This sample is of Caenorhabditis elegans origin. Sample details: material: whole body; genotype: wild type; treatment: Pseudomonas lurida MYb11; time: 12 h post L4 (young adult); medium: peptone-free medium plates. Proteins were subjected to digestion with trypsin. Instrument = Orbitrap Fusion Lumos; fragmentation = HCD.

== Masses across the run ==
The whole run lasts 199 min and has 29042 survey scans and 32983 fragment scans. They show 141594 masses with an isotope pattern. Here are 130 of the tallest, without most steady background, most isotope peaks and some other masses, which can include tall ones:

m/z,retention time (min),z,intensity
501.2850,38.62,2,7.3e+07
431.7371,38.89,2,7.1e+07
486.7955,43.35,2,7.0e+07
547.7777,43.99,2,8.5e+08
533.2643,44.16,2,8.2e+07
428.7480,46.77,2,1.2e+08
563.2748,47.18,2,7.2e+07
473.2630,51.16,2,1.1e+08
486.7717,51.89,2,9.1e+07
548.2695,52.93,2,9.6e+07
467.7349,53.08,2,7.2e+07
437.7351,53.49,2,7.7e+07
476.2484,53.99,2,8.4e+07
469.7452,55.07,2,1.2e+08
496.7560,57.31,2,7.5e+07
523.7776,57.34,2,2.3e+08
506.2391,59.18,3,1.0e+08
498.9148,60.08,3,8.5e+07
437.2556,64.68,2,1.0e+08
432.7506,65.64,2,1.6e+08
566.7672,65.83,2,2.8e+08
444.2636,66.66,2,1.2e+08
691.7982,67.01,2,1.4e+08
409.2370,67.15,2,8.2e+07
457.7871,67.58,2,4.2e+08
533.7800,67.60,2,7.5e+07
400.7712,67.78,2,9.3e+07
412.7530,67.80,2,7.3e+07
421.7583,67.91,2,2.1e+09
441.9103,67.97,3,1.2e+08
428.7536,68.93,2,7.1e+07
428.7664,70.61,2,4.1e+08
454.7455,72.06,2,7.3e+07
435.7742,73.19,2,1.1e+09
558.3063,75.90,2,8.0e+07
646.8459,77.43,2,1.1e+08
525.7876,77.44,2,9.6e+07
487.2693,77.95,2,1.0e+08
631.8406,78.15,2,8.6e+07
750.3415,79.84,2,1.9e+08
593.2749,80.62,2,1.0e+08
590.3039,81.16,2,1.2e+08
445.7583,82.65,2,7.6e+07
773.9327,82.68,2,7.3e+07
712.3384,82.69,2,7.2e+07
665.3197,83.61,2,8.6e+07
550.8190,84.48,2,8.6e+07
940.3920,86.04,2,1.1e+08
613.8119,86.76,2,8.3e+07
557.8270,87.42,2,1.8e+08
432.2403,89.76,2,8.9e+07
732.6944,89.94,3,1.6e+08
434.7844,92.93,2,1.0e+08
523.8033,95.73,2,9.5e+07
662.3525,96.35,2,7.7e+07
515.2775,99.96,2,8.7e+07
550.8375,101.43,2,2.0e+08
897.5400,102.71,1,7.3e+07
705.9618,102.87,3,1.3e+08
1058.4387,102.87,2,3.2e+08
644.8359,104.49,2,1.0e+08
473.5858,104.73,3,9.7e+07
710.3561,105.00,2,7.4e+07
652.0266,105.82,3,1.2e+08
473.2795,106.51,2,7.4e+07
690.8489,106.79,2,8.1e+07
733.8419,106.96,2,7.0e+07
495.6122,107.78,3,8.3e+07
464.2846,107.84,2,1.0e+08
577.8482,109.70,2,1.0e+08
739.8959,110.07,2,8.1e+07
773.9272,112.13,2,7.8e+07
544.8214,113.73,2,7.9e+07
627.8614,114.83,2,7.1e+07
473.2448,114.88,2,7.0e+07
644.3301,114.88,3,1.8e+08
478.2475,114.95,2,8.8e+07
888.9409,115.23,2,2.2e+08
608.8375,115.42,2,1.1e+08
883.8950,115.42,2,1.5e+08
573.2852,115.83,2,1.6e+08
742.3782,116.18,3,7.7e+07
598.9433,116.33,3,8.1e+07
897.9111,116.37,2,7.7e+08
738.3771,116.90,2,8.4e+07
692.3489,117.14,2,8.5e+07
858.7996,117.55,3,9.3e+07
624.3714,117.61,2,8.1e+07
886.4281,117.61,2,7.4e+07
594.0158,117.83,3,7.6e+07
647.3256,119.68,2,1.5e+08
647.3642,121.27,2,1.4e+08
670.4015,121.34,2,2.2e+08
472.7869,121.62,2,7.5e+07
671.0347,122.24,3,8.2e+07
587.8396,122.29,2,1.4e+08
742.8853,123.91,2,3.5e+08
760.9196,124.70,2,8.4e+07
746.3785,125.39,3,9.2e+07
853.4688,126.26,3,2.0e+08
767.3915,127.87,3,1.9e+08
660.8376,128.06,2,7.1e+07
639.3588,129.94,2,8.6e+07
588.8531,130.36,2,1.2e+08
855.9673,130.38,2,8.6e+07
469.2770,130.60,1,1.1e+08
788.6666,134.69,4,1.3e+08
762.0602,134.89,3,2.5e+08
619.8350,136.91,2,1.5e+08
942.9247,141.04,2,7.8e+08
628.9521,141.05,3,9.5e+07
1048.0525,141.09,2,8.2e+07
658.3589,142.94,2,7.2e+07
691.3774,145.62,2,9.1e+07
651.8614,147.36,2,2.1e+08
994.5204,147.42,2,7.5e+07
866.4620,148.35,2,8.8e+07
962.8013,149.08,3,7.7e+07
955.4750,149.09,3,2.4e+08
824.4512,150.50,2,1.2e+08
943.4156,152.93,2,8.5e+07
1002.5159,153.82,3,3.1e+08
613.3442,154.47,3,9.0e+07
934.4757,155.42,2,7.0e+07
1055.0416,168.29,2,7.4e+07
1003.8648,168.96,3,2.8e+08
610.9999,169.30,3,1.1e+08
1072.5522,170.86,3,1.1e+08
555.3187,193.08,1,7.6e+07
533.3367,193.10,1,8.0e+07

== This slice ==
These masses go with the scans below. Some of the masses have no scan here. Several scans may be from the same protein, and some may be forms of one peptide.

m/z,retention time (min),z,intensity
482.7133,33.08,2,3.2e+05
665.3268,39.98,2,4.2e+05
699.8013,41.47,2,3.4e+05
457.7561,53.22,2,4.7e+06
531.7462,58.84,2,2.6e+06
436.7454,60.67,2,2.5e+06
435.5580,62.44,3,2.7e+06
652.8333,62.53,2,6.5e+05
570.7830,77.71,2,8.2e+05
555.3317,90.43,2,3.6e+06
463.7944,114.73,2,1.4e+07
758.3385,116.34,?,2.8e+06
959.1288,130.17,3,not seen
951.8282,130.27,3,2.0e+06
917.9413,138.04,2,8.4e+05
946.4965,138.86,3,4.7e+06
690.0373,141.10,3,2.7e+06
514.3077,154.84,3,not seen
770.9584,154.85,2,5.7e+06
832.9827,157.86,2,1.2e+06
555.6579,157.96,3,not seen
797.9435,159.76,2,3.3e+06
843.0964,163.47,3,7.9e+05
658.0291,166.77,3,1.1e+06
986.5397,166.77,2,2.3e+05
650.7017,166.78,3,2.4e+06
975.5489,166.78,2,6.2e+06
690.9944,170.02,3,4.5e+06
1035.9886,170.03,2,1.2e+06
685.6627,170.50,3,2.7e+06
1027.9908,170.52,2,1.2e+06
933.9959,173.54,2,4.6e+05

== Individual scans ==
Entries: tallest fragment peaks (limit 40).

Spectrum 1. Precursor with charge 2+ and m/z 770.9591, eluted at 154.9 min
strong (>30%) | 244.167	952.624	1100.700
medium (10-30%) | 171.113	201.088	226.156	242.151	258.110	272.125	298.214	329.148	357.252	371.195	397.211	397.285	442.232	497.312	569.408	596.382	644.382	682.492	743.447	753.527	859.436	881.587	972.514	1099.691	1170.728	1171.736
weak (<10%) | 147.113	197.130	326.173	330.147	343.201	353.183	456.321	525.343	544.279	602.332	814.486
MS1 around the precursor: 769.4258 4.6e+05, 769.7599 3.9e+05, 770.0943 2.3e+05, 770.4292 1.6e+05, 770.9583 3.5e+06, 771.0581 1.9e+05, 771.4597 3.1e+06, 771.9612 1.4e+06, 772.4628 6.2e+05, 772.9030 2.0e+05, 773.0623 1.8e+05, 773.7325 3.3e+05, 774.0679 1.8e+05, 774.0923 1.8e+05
Proposed sequence: LGAEAFAQALLVIPK
ID confidence: almost certain, 99%
From: T-complex protein 1 subunit zeta (cct-6, P46550)
Marked peaks:
147.113 → y1
171.113 → b2
201.088 → internal AE
226.156 → y2-18
242.151 → b3
244.167 → y2
258.110 → internal GAE
272.125 → internal AEA
298.214 → internal ALL
329.148 → internal GAEA
343.201 → a4
353.183 → b4-18
357.252 → y3
371.195 → b4
397.285 → internal ALLV
442.232 → b5
456.321 → y4
569.408 → y5
682.492 → y6
753.527 → y7
859.436 → b9
881.587 → y8
952.624 → y9
972.514 → b10
1099.691 → y10
1100.700 → y10 M+1
1170.728 → y11
1171.736 → y11 M+1

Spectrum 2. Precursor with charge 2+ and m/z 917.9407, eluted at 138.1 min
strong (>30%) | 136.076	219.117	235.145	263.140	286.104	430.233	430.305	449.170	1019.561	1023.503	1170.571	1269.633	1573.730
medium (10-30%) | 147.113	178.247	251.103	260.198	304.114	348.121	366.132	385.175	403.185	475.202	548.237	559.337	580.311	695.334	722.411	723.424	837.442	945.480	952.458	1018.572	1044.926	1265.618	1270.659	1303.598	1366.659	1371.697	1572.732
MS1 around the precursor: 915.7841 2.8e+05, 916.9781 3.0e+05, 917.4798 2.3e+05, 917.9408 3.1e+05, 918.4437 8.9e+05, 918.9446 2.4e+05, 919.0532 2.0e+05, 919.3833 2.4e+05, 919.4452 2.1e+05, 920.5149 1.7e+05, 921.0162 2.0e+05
Proposed sequence: VYSDTVFADDYEGLLK
ID confidence: almost certain, 99%
From: DUF4440 domain-containing protein (C39D10.8, Q95QR7)
Marked peaks:
136.076 → Y immonium
147.113 → y1
235.145 → a2
251.103 → internal YS
260.198 → y2
263.140 → b2
286.104 → internal SDT-18
304.114 → internal SDT
348.121 → internal YSD-18
366.132 → internal YSD
403.185 → internal SDTV
430.305 → y4
449.170 → internal FADD
548.237 → b5-18
559.337 → y5
722.411 → y6
837.442 → y7
952.458 → y8
1023.503 → y9
1170.571 → y10
1269.633 → y11
1572.732 → y14
1573.730 → y14 M+1

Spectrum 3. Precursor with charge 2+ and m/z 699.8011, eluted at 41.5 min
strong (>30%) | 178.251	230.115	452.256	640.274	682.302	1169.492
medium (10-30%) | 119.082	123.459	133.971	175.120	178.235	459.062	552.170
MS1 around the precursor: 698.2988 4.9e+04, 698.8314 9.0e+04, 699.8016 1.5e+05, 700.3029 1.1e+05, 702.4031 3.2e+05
Proposed sequence: TQNC[Carbamidomethyl]NVDDYAAK
ID confidence: highly likely, 90%
From: DUF4440 domain-containing protein (C39D10.8, Q95QR7)
Marked peaks:
230.115 → b2
452.256 → y4
640.274 → y11-18^2
682.302 → y6
1169.492 → y10

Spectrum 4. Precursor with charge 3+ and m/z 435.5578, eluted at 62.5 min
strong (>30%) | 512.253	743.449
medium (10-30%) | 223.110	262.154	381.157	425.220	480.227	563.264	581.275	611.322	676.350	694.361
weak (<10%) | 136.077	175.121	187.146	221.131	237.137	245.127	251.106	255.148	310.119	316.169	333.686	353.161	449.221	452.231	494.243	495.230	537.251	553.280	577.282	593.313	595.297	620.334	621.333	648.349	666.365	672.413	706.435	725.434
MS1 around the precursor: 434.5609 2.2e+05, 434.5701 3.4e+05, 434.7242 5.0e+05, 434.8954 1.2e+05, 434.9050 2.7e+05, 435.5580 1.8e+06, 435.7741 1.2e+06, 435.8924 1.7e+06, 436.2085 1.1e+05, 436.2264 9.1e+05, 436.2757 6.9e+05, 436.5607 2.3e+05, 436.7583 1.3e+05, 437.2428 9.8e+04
Proposed sequence: AGDHVTIVSYSR
ID confidence: almost certain, 99%
From: Pyruvate dehydrogenase E1 component subunit beta, mitochondrial (pdhb-1, O44451)
Marked peaks:
136.077 → Y immonium
175.121 → y1
223.110 → internal SY-28
237.137 → internal HV
245.127 → y2-17
251.106 → internal SY
262.154 → y2
310.119 → internal GDH
353.161 → a4
381.157 → b4
425.220 → y3
452.231 → a5
480.227 → b5
494.243 → y4-18
495.230 → y4-17
512.253 → y4
553.280 → a6
563.264 → b6-18
581.275 → b6
593.313 → y5-18
611.322 → y5
666.365 → a7
676.350 → b7-18
694.361 → b7

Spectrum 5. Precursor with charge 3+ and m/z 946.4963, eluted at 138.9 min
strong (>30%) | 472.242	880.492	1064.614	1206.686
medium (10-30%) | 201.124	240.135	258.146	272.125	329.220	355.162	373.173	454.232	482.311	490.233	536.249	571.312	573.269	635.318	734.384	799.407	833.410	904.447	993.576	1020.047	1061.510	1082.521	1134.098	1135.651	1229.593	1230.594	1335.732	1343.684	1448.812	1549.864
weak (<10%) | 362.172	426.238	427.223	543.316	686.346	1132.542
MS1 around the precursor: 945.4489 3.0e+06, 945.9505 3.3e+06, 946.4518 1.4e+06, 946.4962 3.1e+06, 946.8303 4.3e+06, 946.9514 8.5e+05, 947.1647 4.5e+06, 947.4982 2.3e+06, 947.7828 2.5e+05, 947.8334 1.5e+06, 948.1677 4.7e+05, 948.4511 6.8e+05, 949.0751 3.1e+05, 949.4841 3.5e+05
Proposed sequence: VTGVDVPMPYTQTLEAAALPTAEHVVK
ID confidence: almost certain, 99%
From: Pyruvate dehydrogenase E1 component subunit beta, mitochondrial (pdhb-1, O44451)
Marked peaks:
201.124 → b2
240.135 → b3-18
258.146 → b3
272.125 → internal GVD
362.172 → internal PYT
373.173 → internal TGVD
454.232 → b5-18
472.242 → b5
482.311 → y4
490.233 → internal PYTQ
536.249 → internal PTAEH
543.316 → a6
571.312 → b6
635.318 → internal PTAEHV
799.407 → b8
880.492 → y8
993.576 → y9
1020.047 → y19^2
1064.614 → y10
1134.098 → y21^2
1135.651 → y11
1206.686 → y12
1335.732 → y13
1448.812 → y14
1549.864 → y15

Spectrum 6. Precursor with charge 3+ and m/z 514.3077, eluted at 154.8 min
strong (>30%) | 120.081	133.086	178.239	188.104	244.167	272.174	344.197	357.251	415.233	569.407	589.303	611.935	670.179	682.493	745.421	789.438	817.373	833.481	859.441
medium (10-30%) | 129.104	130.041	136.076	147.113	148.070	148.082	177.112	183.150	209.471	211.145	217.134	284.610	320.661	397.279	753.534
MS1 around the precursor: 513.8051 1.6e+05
Same neutral mass as scan 1, in a different charge state and at about the same time. Recurring here: that scan's b9, y1, y2, y3, y5, y6 and y7.
Proposed sequence: LGAEAFAQALLVIPK
ID confidence: almost certain, 99%
From: T-complex protein 1 subunit zeta (cct-6, P46550)
Marked peaks:
120.081 → F immonium
129.104 → y1-18
147.113 → y1
244.167 → y2
357.251 → y3
569.407 → y5
589.303 → b6
682.493 → y6
753.534 → y7
859.441 → b9

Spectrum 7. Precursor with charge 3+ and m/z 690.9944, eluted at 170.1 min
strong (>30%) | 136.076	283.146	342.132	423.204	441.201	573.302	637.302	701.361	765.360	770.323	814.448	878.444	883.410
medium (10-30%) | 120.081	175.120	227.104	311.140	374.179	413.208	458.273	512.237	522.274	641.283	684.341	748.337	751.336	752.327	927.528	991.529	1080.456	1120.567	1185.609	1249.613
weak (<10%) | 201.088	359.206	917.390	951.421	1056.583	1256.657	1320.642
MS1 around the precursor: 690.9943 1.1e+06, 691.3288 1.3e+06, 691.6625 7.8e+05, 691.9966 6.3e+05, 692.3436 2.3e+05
Proposed sequence: FYPEDVAEEIIQDVTM[Oxidation]R
ID confidence: almost certain, 99%
From: Moesin/ezrin/radixin homolog 1 (erm-1, G5EBK3)
Marked peaks:
120.081 → F immonium
136.076 → Y immonium
175.120 → y1
201.088 → internal AE
227.104 → internal PE
283.146 → a2
311.140 → b2
342.132 → internal PED
359.206 → y3-64
374.179 → y6-18^2
423.204 → y3
441.201 → internal PEDV
458.273 → y4-64
512.237 → internal PEDVA
522.274 → y4
573.302 → y5-64
637.302 → y5
641.283 → internal PEDVAE
701.361 → y12-18^2
748.337 → y6-17
751.336 → b6
765.360 → y6
814.448 → y7-64
878.444 → y7
927.528 → y8-64
951.421 → b8
991.529 → y8
1080.456 → b9
1120.567 → y9
1185.609 → y10-64
1249.613 → y10
1256.657 → y11-64
1320.642 → y11

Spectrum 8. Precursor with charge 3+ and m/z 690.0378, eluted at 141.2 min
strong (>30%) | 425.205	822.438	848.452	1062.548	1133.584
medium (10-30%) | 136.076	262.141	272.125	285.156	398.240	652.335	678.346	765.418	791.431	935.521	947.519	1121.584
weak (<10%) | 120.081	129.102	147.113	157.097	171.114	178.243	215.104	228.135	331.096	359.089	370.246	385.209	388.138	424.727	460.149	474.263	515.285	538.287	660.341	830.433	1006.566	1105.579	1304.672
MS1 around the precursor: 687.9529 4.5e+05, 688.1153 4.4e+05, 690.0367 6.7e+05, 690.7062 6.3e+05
Proposed sequence: KGTDLYLGVDALGLNIYDK
ID confidence: almost certain, 99%
From: Moesin/ezrin/radixin homolog 1 (erm-1, G5EBK3)
Marked peaks:
129.102 → y1-18
136.076 → Y immonium
147.113 → y1
157.097 → internal GV
171.114 → internal LG
215.104 → internal VD
228.135 → internal LN
262.141 → y2
272.125 → internal GVD
285.156 → internal GLN
385.209 → internal LGVD
398.240 → internal LGLN
424.727 → b8^2
425.205 → y3
474.263 → b9^2
515.285 → b5
538.287 → y4
652.335 → y5
660.341 → b6-18
678.346 → b6
765.418 → y6
791.431 → b7
822.438 → y7
848.452 → b8
935.521 → y8
947.519 → b9
1006.566 → y9
1062.548 → b10
1121.584 → y10
1133.584 → b11

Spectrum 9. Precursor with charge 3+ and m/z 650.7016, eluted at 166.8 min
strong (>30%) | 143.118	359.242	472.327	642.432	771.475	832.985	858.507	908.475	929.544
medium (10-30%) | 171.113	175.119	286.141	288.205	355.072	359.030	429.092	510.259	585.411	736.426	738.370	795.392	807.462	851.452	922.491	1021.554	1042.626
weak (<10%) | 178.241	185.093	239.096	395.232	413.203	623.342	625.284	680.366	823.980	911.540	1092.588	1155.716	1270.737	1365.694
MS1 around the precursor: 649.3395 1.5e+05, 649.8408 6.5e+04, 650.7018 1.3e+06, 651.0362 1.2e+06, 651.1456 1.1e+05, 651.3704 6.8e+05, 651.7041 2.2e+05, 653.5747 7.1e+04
Proposed sequence: GIDPPSLDLLASEGILALR
ID confidence: almost certain, 99%
From: T-complex protein 1 subunit zeta (cct-6, P46550)
Marked peaks:
143.118 → a2
171.113 → b2
175.119 → y1
185.093 → internal PS
286.141 → b3
288.205 → y2
359.242 → y3
395.232 → internal PPSL
413.203 → internal PSLD
472.327 → y4
510.259 → internal PPSLD
585.411 → y5
623.342 → internal PPSLDL
642.432 → y6
680.366 → b7
771.475 → y7
795.392 → b8
823.980 → y16-18^2
832.985 → y16^2
858.507 → y8
908.475 → b9
911.540 → y9-18
929.544 → y9
1021.554 → b10
1042.626 → y10
1092.588 → b11
1155.716 → y11
1270.737 → y12
1365.694 → b14

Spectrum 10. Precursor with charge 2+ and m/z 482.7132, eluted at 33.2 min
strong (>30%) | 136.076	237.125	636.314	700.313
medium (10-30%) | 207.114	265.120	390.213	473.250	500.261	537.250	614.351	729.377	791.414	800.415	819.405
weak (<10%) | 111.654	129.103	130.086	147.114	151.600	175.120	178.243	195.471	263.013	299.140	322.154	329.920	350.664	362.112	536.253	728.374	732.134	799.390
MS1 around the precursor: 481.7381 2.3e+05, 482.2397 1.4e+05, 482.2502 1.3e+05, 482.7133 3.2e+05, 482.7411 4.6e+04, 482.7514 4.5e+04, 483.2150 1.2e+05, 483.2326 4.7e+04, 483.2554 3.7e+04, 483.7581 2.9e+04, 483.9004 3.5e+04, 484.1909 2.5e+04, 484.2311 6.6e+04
Proposed sequence: TYYM[Oxidation]SAGR
ID confidence: almost certain, 99%
From: Pyruvate dehydrogenase E1 component subunit beta, mitochondrial (pdhb-1, O44451)
Marked peaks:
136.076 → Y immonium
175.120 → y1
237.125 → a2
265.120 → b2
350.664 → y6^2
390.213 → y4
473.250 → y5-64
537.250 → y5
636.314 → y6-64
700.313 → y6

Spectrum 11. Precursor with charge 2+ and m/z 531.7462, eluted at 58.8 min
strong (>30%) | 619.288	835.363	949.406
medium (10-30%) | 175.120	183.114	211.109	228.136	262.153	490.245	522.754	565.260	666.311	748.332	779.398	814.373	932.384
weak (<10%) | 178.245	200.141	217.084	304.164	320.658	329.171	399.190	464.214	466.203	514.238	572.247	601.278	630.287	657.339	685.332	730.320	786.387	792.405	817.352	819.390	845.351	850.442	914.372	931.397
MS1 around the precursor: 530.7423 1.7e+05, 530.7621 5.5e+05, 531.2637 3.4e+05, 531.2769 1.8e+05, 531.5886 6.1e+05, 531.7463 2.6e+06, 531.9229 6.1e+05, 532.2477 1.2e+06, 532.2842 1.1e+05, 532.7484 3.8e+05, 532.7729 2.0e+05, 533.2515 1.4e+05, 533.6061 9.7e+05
Proposed sequence: LNSEEWER
ID confidence: almost certain, 99%
From: Moesin/ezrin/radixin homolog 1 (erm-1, G5EBK3)
Marked peaks:
175.120 → y1
200.141 → a2
211.109 → b2-17
217.084 → internal SE
228.136 → b2
304.164 → y2
466.203 → y7-18^2
490.245 → y3
601.278 → y4-18
619.288 → y4
730.320 → y5-18
748.332 → y5
817.352 → y6-18
835.363 → y6
931.397 → y7-18
932.384 → y7-17
949.406 → y7
Likely co-fragmented peptide: GDRDQLELTTSDSR (3+), giving y2 262.153, y4 464.214, y5 565.260, b5 572.247, y6 666.311, b6 685.332, y7 779.398, b7 814.373

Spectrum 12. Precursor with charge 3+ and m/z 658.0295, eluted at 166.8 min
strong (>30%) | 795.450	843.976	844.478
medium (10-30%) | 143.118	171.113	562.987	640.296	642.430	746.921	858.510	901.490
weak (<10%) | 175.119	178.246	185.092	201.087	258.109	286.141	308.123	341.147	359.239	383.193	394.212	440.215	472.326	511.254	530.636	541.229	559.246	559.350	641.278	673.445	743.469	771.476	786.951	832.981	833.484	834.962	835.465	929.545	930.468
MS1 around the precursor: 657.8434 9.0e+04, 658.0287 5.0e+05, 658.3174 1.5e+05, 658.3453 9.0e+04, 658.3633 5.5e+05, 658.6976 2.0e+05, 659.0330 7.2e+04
Relative to scan 9, this peptide measures about 21.98 Da heavier. Recurring here: that scan's b3, y1, y3, y4, y6, y7, y8 and y9. Moved by the same mass, divided by the ion's charge: that scan's b9 to 930.468, y16^2 to 843.976.
Proposed sequence: GIDPPSLDLLASEGILALR with a sodium ion in place of a proton (+21.982 Da); the site is not settled
ID confidence: highly likely, 90%
From: T-complex protein 1 subunit zeta (cct-6, P46550)
Marked peaks:
143.118 → a2
171.113 → b2
175.119 → y1
185.092 → internal PS
286.141 → b3
359.239 → y3
383.193 → b4
472.326 → y4
562.987 → y16^3
642.430 → y6
746.921 → y14^2
771.476 → y7
795.450 → y15^2
834.962 → y16-18^2
835.465 → y16-17^2
843.976 → y16^2
844.478 → y16^2 M+1
858.510 → y8
901.490 → y17^2
929.545 → y9
930.468 → b9

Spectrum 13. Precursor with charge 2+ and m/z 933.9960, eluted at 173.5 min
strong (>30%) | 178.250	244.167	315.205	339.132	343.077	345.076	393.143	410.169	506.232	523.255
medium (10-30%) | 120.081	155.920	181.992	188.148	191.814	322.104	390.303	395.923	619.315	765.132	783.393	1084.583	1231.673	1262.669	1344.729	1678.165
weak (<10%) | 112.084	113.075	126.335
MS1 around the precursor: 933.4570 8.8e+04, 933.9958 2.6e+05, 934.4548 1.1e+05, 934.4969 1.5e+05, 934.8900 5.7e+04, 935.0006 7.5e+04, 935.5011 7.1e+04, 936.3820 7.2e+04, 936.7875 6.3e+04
Proposed sequence: no peptide assigned

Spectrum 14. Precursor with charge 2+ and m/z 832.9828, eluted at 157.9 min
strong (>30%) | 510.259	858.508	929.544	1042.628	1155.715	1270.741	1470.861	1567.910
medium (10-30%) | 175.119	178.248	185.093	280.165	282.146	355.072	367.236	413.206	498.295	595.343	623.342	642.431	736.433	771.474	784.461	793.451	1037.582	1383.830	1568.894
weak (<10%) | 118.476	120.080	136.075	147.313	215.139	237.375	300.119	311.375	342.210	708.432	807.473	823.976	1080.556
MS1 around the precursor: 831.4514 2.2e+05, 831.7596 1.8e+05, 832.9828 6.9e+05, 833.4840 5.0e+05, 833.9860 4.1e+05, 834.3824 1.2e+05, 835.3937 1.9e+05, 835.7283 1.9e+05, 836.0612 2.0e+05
Compared with scan 9, the neutral mass is about 285.13 Da lighter. The peaks in common include scan 9's y1, y6, y7, y8, y9, y10, y11 and y12. Moved by the same mass: scan 9's b8 to 510.259 (b5 here), b9 to 623.342 (b6 here), b10 to 736.433 (b7 here), b11 to 807.473 (b8 here), b14 to 1080.556 (b11 here).
Proposed sequence: PPSLDLLASEGILALR
ID confidence: almost certain, 99%
From: T-complex protein 1 subunit zeta (cct-6, P46550)
Marked peaks:
175.119 → y1
185.093 → internal PS
282.146 → b3
342.210 → y3-17
413.206 → internal PSLD
510.259 → b5
623.342 → b6
642.431 → y6
708.432 → a7
736.433 → b7
771.474 → y7
784.461 → y15^2
807.473 → b8
823.976 → prec-18^2
858.508 → y8
929.544 → y9
1042.628 → y10
1080.556 → b11
1155.715 → y11
1270.741 → y12
1383.830 → y13
1470.861 → y14
1567.910 → y15

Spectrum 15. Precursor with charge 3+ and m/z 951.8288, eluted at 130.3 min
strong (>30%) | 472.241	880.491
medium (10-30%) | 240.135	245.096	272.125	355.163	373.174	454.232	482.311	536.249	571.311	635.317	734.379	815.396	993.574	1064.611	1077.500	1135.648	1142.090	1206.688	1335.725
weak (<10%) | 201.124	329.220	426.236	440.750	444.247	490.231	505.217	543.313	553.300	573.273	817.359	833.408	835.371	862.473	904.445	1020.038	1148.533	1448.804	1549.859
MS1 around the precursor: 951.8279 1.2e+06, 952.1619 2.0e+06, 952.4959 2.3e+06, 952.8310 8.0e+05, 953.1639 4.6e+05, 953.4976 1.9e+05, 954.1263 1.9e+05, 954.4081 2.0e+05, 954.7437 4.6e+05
Relative to scan 5, the neutral mass is about 16.00 Da heavier. The peaks in common include scan 5's y9, y10, y11, y12, y13, y14, y15 and y19^2. Shifted by that mass, divided by the ion's charge: scan 5's b8 to 815.396, y21^2 to 1142.090.
Proposed sequence: VTGVDVPM[Oxidation]PYTQTLEAAALPTAEHVVK
ID confidence: almost certain, 98%
From: Pyruvate dehydrogenase E1 component subunit beta, mitochondrial (pdhb-1, O44451)
Marked peaks:
201.124 → b2
240.135 → b3-18
245.096 → internal PM[Oxidation]
272.125 → internal GVD
373.174 → internal TGVD
440.750 → y8^2
444.247 → a5
454.232 → b5-18
472.241 → b5
482.311 → y4
490.231 → internal PYTQ
536.249 → internal PTAEH
543.313 → a6
553.300 → b6-18
571.311 → b6
635.317 → internal PTAEHV
815.396 → b8
862.473 → y8-18
880.491 → y8
993.574 → y9
1020.038 → y19^2
1064.611 → y10
1135.648 → y11
1142.090 → y21^2
1206.688 → y12
1335.725 → y13
1448.804 → y14
1549.859 → y15

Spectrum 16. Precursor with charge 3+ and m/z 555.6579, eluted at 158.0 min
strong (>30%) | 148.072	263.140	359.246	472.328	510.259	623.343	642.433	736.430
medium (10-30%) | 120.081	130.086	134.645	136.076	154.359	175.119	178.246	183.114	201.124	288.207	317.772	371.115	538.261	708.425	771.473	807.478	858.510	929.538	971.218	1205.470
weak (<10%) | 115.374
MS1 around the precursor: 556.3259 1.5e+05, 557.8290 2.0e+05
The same neutral mass as scan 14, in a different charge state and at about the same time. Recurring here: that scan's b5, b6, b7, y1, y6, y7, y8 and y9.
Proposed sequence: PPSLDLLASEGILALR
ID confidence: almost certain, 99%
From: T-complex protein 1 subunit zeta (cct-6, P46550)
Marked peaks:
175.119 → y1
183.114 → internal SL-18
201.124 → internal SL
288.207 → y2
359.246 → y3
472.328 → y4
510.259 → b5
623.343 → b6
642.433 → y6
736.430 → b7
771.473 → y7
858.510 → y8
929.538 → y9

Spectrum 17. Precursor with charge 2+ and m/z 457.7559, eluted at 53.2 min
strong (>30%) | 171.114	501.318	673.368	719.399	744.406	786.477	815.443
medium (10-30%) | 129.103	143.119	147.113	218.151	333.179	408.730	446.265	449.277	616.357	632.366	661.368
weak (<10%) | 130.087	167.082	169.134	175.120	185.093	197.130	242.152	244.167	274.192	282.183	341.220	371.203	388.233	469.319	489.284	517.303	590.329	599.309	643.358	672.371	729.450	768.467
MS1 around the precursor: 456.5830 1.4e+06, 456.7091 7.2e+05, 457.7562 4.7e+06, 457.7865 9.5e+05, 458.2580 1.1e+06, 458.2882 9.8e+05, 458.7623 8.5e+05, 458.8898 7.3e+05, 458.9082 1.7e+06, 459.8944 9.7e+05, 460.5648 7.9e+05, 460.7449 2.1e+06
Proposed sequence: VAAGDINVR
ID confidence: almost certain, 99%
From: Moesin/ezrin/radixin homolog 1 (erm-1, G5EBK3)
Marked peaks:
143.119 → a2
171.114 → b2
175.120 → y1
242.152 → b3
274.192 → y2
371.203 → y3-17
388.233 → y3
501.318 → y4
673.368 → y6
744.406 → y7
815.443 → y8
Likely co-fragmented peptide: KGLVAIGEK (2+), giving y1 147.113, y3 333.179, y4 446.265, b5 469.319, y5 517.303, b8 768.467, y8 786.477

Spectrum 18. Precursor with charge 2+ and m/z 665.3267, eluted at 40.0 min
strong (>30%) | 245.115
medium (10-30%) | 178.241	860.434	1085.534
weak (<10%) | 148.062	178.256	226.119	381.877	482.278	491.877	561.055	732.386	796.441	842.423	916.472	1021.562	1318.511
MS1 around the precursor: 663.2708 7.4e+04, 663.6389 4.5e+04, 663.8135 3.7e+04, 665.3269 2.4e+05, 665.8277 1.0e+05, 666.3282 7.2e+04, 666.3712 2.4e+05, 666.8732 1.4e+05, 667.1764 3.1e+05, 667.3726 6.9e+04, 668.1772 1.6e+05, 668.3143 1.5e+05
Proposed sequence: AGM[Oxidation]TNLKQPQPE
ID confidence: highly likely, 90%
From: T-complex protein 1 subunit zeta (cct-6, P46550)
Marked peaks:
148.062 → y1
226.119 → internal QP
245.115 → y2
842.423 → b8-18
860.434 → b8
1085.534 → b10

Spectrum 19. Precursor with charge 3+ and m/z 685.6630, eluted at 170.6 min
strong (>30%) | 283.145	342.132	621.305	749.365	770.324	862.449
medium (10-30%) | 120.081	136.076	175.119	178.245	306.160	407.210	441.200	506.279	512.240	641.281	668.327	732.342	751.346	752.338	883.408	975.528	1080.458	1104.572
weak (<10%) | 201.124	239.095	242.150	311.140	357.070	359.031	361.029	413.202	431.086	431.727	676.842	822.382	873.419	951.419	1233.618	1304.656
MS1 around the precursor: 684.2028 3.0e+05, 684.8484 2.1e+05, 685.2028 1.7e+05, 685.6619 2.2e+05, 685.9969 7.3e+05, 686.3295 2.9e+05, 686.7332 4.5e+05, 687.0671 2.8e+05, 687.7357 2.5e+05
Relative to scan 7, the neutral mass is about 15.99 Da lighter. Recurring here: that scan's b2, b8, b9 and y1. Shifted by that mass: that scan's y3 to 407.210, y4 to 506.279, y5 to 621.305, y6 to 749.365, y7 to 862.449.
Proposed sequence: FYPEDVAEEIIQDVTMR
ID confidence: almost certain, 99%
From: Moesin/ezrin/radixin homolog 1 (erm-1, G5EBK3)
Marked peaks:
120.081 → F immonium
136.076 → Y immonium
175.119 → y1
201.124 → internal VT
242.150 → internal IQ
283.145 → a2
306.160 → y2
311.140 → b2
342.132 → internal PED
407.210 → y3
431.727 → y7^2
441.200 → internal PEDV
506.279 → y4
512.240 → internal PEDVA
621.305 → y5
641.281 → internal PEDVAE
732.342 → y6-17
749.365 → y6
862.449 → y7
951.419 → b8
975.528 → y8
1080.458 → b9
1104.572 → y9
1233.618 → y10
1304.656 → y11

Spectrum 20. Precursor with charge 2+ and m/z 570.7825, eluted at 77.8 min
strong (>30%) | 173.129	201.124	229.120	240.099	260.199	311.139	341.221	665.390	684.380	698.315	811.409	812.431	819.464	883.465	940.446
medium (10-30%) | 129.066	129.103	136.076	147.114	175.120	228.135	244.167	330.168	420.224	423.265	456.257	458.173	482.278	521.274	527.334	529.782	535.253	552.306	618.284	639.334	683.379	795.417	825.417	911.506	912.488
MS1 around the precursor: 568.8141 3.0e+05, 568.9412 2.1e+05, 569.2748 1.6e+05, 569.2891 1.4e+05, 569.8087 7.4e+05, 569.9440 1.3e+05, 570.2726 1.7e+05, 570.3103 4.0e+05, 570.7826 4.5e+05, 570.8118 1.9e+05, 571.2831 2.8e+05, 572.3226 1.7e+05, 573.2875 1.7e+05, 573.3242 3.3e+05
Proposed sequence: EQAM[Oxidation]LEYLK
ID confidence: almost certain, 99%
From: Moesin/ezrin/radixin homolog 1 (erm-1, G5EBK3)
Marked peaks:
129.103 → y1-18
136.076 → Y immonium
147.114 → y1
240.099 → b2-18
260.199 → y2
311.139 → b3-18
423.265 → y3
458.173 → b4-18
552.306 → y4
665.390 → y5
812.431 → y6
819.464 → y7-64
883.465 → y7

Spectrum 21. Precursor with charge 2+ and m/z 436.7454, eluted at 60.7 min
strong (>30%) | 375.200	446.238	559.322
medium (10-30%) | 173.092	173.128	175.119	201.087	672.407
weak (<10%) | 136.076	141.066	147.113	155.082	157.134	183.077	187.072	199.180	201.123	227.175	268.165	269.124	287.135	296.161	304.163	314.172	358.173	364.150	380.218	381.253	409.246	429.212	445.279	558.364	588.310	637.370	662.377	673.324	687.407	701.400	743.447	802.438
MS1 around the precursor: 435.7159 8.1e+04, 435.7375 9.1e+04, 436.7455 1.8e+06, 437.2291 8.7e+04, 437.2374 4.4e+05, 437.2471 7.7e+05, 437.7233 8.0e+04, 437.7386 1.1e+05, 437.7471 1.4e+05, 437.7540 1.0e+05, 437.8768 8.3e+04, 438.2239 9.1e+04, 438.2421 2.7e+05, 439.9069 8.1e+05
Proposed sequence: EALLAAER
ID confidence: almost certain, 99%
From: T-complex protein 1 subunit zeta (cct-6, P46550)
Marked peaks:
173.092 → a2
175.119 → y1
183.077 → b2-18
199.180 → internal LL-28
201.087 → b2
227.175 → internal LL
287.135 → y2-17
296.161 → b3-18
304.163 → y2
314.172 → b3
358.173 → y3-17
375.200 → y3
409.246 → b4-18
429.212 → y4-17
446.238 → y4
559.322 → y5
672.407 → y6
743.447 → y7

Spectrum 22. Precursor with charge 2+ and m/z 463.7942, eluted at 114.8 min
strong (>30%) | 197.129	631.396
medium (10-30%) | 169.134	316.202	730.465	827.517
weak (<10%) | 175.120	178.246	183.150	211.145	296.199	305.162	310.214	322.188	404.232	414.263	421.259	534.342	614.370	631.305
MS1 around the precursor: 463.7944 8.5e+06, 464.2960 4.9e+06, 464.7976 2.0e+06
Proposed sequence: VPVPIVFR
ID confidence: almost certain, 99%
From: Pyruvate dehydrogenase E1 component subunit beta, mitochondrial (pdhb-1, O44451)
Marked peaks:
169.134 → a2
175.120 → y1
183.150 → internal PI-28
197.129 → b2
211.145 → internal PI
296.199 → b3
305.162 → y2-17
310.214 → internal VPI
316.202 → y5^2
322.188 → y2
404.232 → y3-17
414.263 → y7^2
421.259 → y3
534.342 → y4
614.370 → y5-17
631.396 → y5
730.465 → y6
827.517 → y7

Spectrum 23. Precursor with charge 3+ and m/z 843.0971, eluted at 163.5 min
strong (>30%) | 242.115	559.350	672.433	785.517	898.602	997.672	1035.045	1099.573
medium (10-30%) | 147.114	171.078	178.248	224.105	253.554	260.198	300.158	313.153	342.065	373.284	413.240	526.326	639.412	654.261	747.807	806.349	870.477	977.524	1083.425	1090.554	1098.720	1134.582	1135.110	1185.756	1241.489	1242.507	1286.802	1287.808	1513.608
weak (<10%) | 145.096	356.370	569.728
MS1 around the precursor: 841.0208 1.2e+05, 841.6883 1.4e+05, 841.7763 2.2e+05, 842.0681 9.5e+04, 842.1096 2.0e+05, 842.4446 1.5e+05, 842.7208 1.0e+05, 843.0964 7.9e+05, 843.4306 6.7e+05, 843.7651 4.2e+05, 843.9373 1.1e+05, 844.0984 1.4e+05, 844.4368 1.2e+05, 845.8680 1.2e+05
Proposed sequence: ASTAQDDVTGDGTTSTVLLIGELLK + a sodium ion in place of a proton (+21.982 Da) (site open)
ID confidence: highly likely, 90%
From: T-complex protein 1 subunit zeta (cct-6, P46550)
Marked peaks:
147.114 → y1
242.115 → b3-18
260.198 → y2
300.158 → internal IGE
313.153 → b4-18
373.284 → y3
413.240 → internal LIGE
559.350 → y5
672.433 → y6
785.517 → y7
870.477 → y17^2
898.602 → y8
977.524 → y19^2
997.672 → y9
1035.045 → y20^2
1083.425 → b11
1090.554 → y21-17^2
1098.720 → y10
1134.582 → y22^2
1185.756 → y11
1241.489 → b13
1286.802 → y12
1287.808 → y12 M+1
1513.608 → b16-17

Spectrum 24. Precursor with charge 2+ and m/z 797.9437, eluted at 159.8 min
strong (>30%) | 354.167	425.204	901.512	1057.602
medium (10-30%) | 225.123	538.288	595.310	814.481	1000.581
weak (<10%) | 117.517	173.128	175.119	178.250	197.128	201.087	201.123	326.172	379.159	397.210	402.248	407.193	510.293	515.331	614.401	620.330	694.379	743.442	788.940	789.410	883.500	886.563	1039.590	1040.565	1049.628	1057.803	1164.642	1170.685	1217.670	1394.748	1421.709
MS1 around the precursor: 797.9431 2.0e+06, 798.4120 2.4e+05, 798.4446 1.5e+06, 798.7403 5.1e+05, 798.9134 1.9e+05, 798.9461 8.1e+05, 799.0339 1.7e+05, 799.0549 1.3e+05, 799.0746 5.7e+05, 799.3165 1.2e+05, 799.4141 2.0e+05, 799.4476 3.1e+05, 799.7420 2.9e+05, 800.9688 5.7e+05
Proposed sequence: [Gln->pyro-Glu]-QLEAIGVSAEVINLR
ID confidence: almost certain, 99%
From: Pyruvate dehydrogenase E1 component subunit beta, mitochondrial (pdhb-1, O44451)
Marked peaks:
175.119 → y1
197.128 → a2
201.087 → internal EA
225.123 → b2
326.172 → a3
354.167 → b3
397.210 → a4
402.248 → y3
407.193 → b4-18
425.204 → b4
510.293 → a5
515.331 → y4
538.288 → b5
595.310 → b6
614.401 → y5
694.379 → b7
743.442 → y6
788.940 → prec-18^2
814.481 → y7
883.500 → y8-18
901.512 → y8
1000.581 → y9
1039.590 → y10-18
1057.602 → y10
1170.685 → y11

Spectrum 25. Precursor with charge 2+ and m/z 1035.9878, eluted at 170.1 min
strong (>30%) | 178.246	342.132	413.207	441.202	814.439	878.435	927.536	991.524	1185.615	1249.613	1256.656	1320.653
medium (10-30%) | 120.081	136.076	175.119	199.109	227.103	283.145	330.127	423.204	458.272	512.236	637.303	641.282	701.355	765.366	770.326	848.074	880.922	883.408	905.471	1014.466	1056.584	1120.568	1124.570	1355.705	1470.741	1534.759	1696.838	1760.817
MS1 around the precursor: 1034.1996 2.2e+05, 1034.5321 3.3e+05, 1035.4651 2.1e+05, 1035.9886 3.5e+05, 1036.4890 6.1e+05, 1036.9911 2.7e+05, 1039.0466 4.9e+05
Same neutral mass as scan 7, in a different charge state and at about the same time. Shared peaks include scan 7's y3, y5, y6, y7, y8, y9, y10 and y11.
Proposed sequence: FYPEDVAEEIIQDVTM[Oxidation]R
ID confidence: almost certain, 99%
From: Moesin/ezrin/radixin homolog 1 (erm-1, G5EBK3)
Marked peaks:
120.081 → F immonium
136.076 → Y immonium
175.119 → y1
283.145 → a2
342.132 → internal PED
423.204 → y3
441.202 → internal PEDV
458.272 → y4-64
512.236 → internal PEDVA
637.303 → y5
641.282 → internal PEDVAE
701.355 → y12-18^2
765.366 → y6
814.439 → y7-64
878.435 → y7
880.922 → y15^2
991.524 → y8
1120.568 → y9
1185.615 → y10-64
1249.613 → y10
1256.656 → y11-64
1320.653 → y11
1470.741 → y13-64
1534.759 → y13
1696.838 → y15-64
1760.817 → y15

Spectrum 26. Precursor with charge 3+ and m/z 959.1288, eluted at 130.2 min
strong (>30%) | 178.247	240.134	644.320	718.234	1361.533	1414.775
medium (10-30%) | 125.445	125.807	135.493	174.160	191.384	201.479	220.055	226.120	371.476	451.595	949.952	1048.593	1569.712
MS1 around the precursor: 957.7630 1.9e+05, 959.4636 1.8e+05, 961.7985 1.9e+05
Proposed sequence: unassigned

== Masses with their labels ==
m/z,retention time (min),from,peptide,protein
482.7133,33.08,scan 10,TYYM[Oxidation]SAGR,pdhb-1
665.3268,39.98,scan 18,AGM[Oxidation]TNLKQPQPE,cct-6
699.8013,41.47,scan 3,TQNC[Carbamidomethyl]NVDDYAAK,C39D10.8
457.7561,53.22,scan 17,VAAGDINVR,erm-1
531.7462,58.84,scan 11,LNSEEWER,erm-1
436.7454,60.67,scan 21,EALLAAER,cct-6
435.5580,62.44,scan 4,AGDHVTIVSYSR,pdhb-1
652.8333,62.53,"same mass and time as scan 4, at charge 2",AGDHVTIVSYSR,pdhb-1
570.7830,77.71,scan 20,EQAM[Oxidation]LEYLK,erm-1
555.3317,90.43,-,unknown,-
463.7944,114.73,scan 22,VPVPIVFR,pdhb-1
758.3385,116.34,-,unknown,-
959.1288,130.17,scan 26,unknown,-
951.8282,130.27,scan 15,VTGVDVPM[Oxidation]PYTQTLEAAALPTAEHVVK,pdhb-1
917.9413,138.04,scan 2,VYSDTVFADDYEGLLK,C39D10.8
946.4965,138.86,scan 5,VTGVDVPMPYTQTLEAAALPTAEHVVK,pdhb-1
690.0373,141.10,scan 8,KGTDLYLGVDALGLNIYDK,erm-1
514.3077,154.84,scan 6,LGAEAFAQALLVIPK,cct-6
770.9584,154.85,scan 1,LGAEAFAQALLVIPK,cct-6
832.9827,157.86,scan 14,PPSLDLLASEGILALR,cct-6
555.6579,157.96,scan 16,PPSLDLLASEGILALR,cct-6
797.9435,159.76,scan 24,[Gln->pyro-Glu]-QLEAIGVSAEVINLR,pdhb-1
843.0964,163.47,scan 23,ASTAQDDVTGDGTTSTVLLIGELLK with a sodium ion in place of a proton (+21.982 Da); the site is not settled,cct-6
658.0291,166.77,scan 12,GIDPPSLDLLASEGILALR with a sodium ion in place of a proton (+21.982 Da) (unlocalised),cct-6
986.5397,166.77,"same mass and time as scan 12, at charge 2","GIDPPSLDLLASEGILALR plus a sodium ion in place of a proton (+21.982 Da), site not determined",cct-6
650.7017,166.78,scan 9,GIDPPSLDLLASEGILALR,cct-6
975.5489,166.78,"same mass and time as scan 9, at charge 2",GIDPPSLDLLASEGILALR,cct-6
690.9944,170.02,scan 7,FYPEDVAEEIIQDVTM[Oxidation]R,erm-1
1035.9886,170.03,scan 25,FYPEDVAEEIIQDVTM[Oxidation]R,erm-1
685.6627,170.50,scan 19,FYPEDVAEEIIQDVTMR,erm-1
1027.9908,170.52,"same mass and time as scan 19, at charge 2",FYPEDVAEEIIQDVTMR,erm-1
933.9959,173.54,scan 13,unknown,-

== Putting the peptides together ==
- Scans 1, 6, 9, 12, 14, 16, 18, 21 and 23: 6 peptides of T-complex protein 1 subunit zeta (cct-6, P46550). These scans cover residues 80-104, 257-264, 300-318, 439-453 and 528-539 of its 539 residues.
- Scans 2 and 3: 2 peptides of DUF4440 domain-containing protein (C39D10.8, Q95QR7). These scans cover residues 5-16 and 20-35 of its 137 residues.
- Scans 4, 5, 10, 15, 22 and 24: 5 peptides of Pyruvate dehydrogenase E1 component subunit beta, mitochondrial (pdhb-1, O44451). These scans cover residues 122-137, 225-236, 247-261 and 317-343 of its 352 residues.
- Scans 7, 8, 11, 17, 19, 20 and 25: 5 peptides of Moesin/ezrin/radixin homolog 1 (erm-1, G5EBK3). These scans cover residues 2-10, 86-102, 165-172, 187-195 and 214-232 of its 564 residues.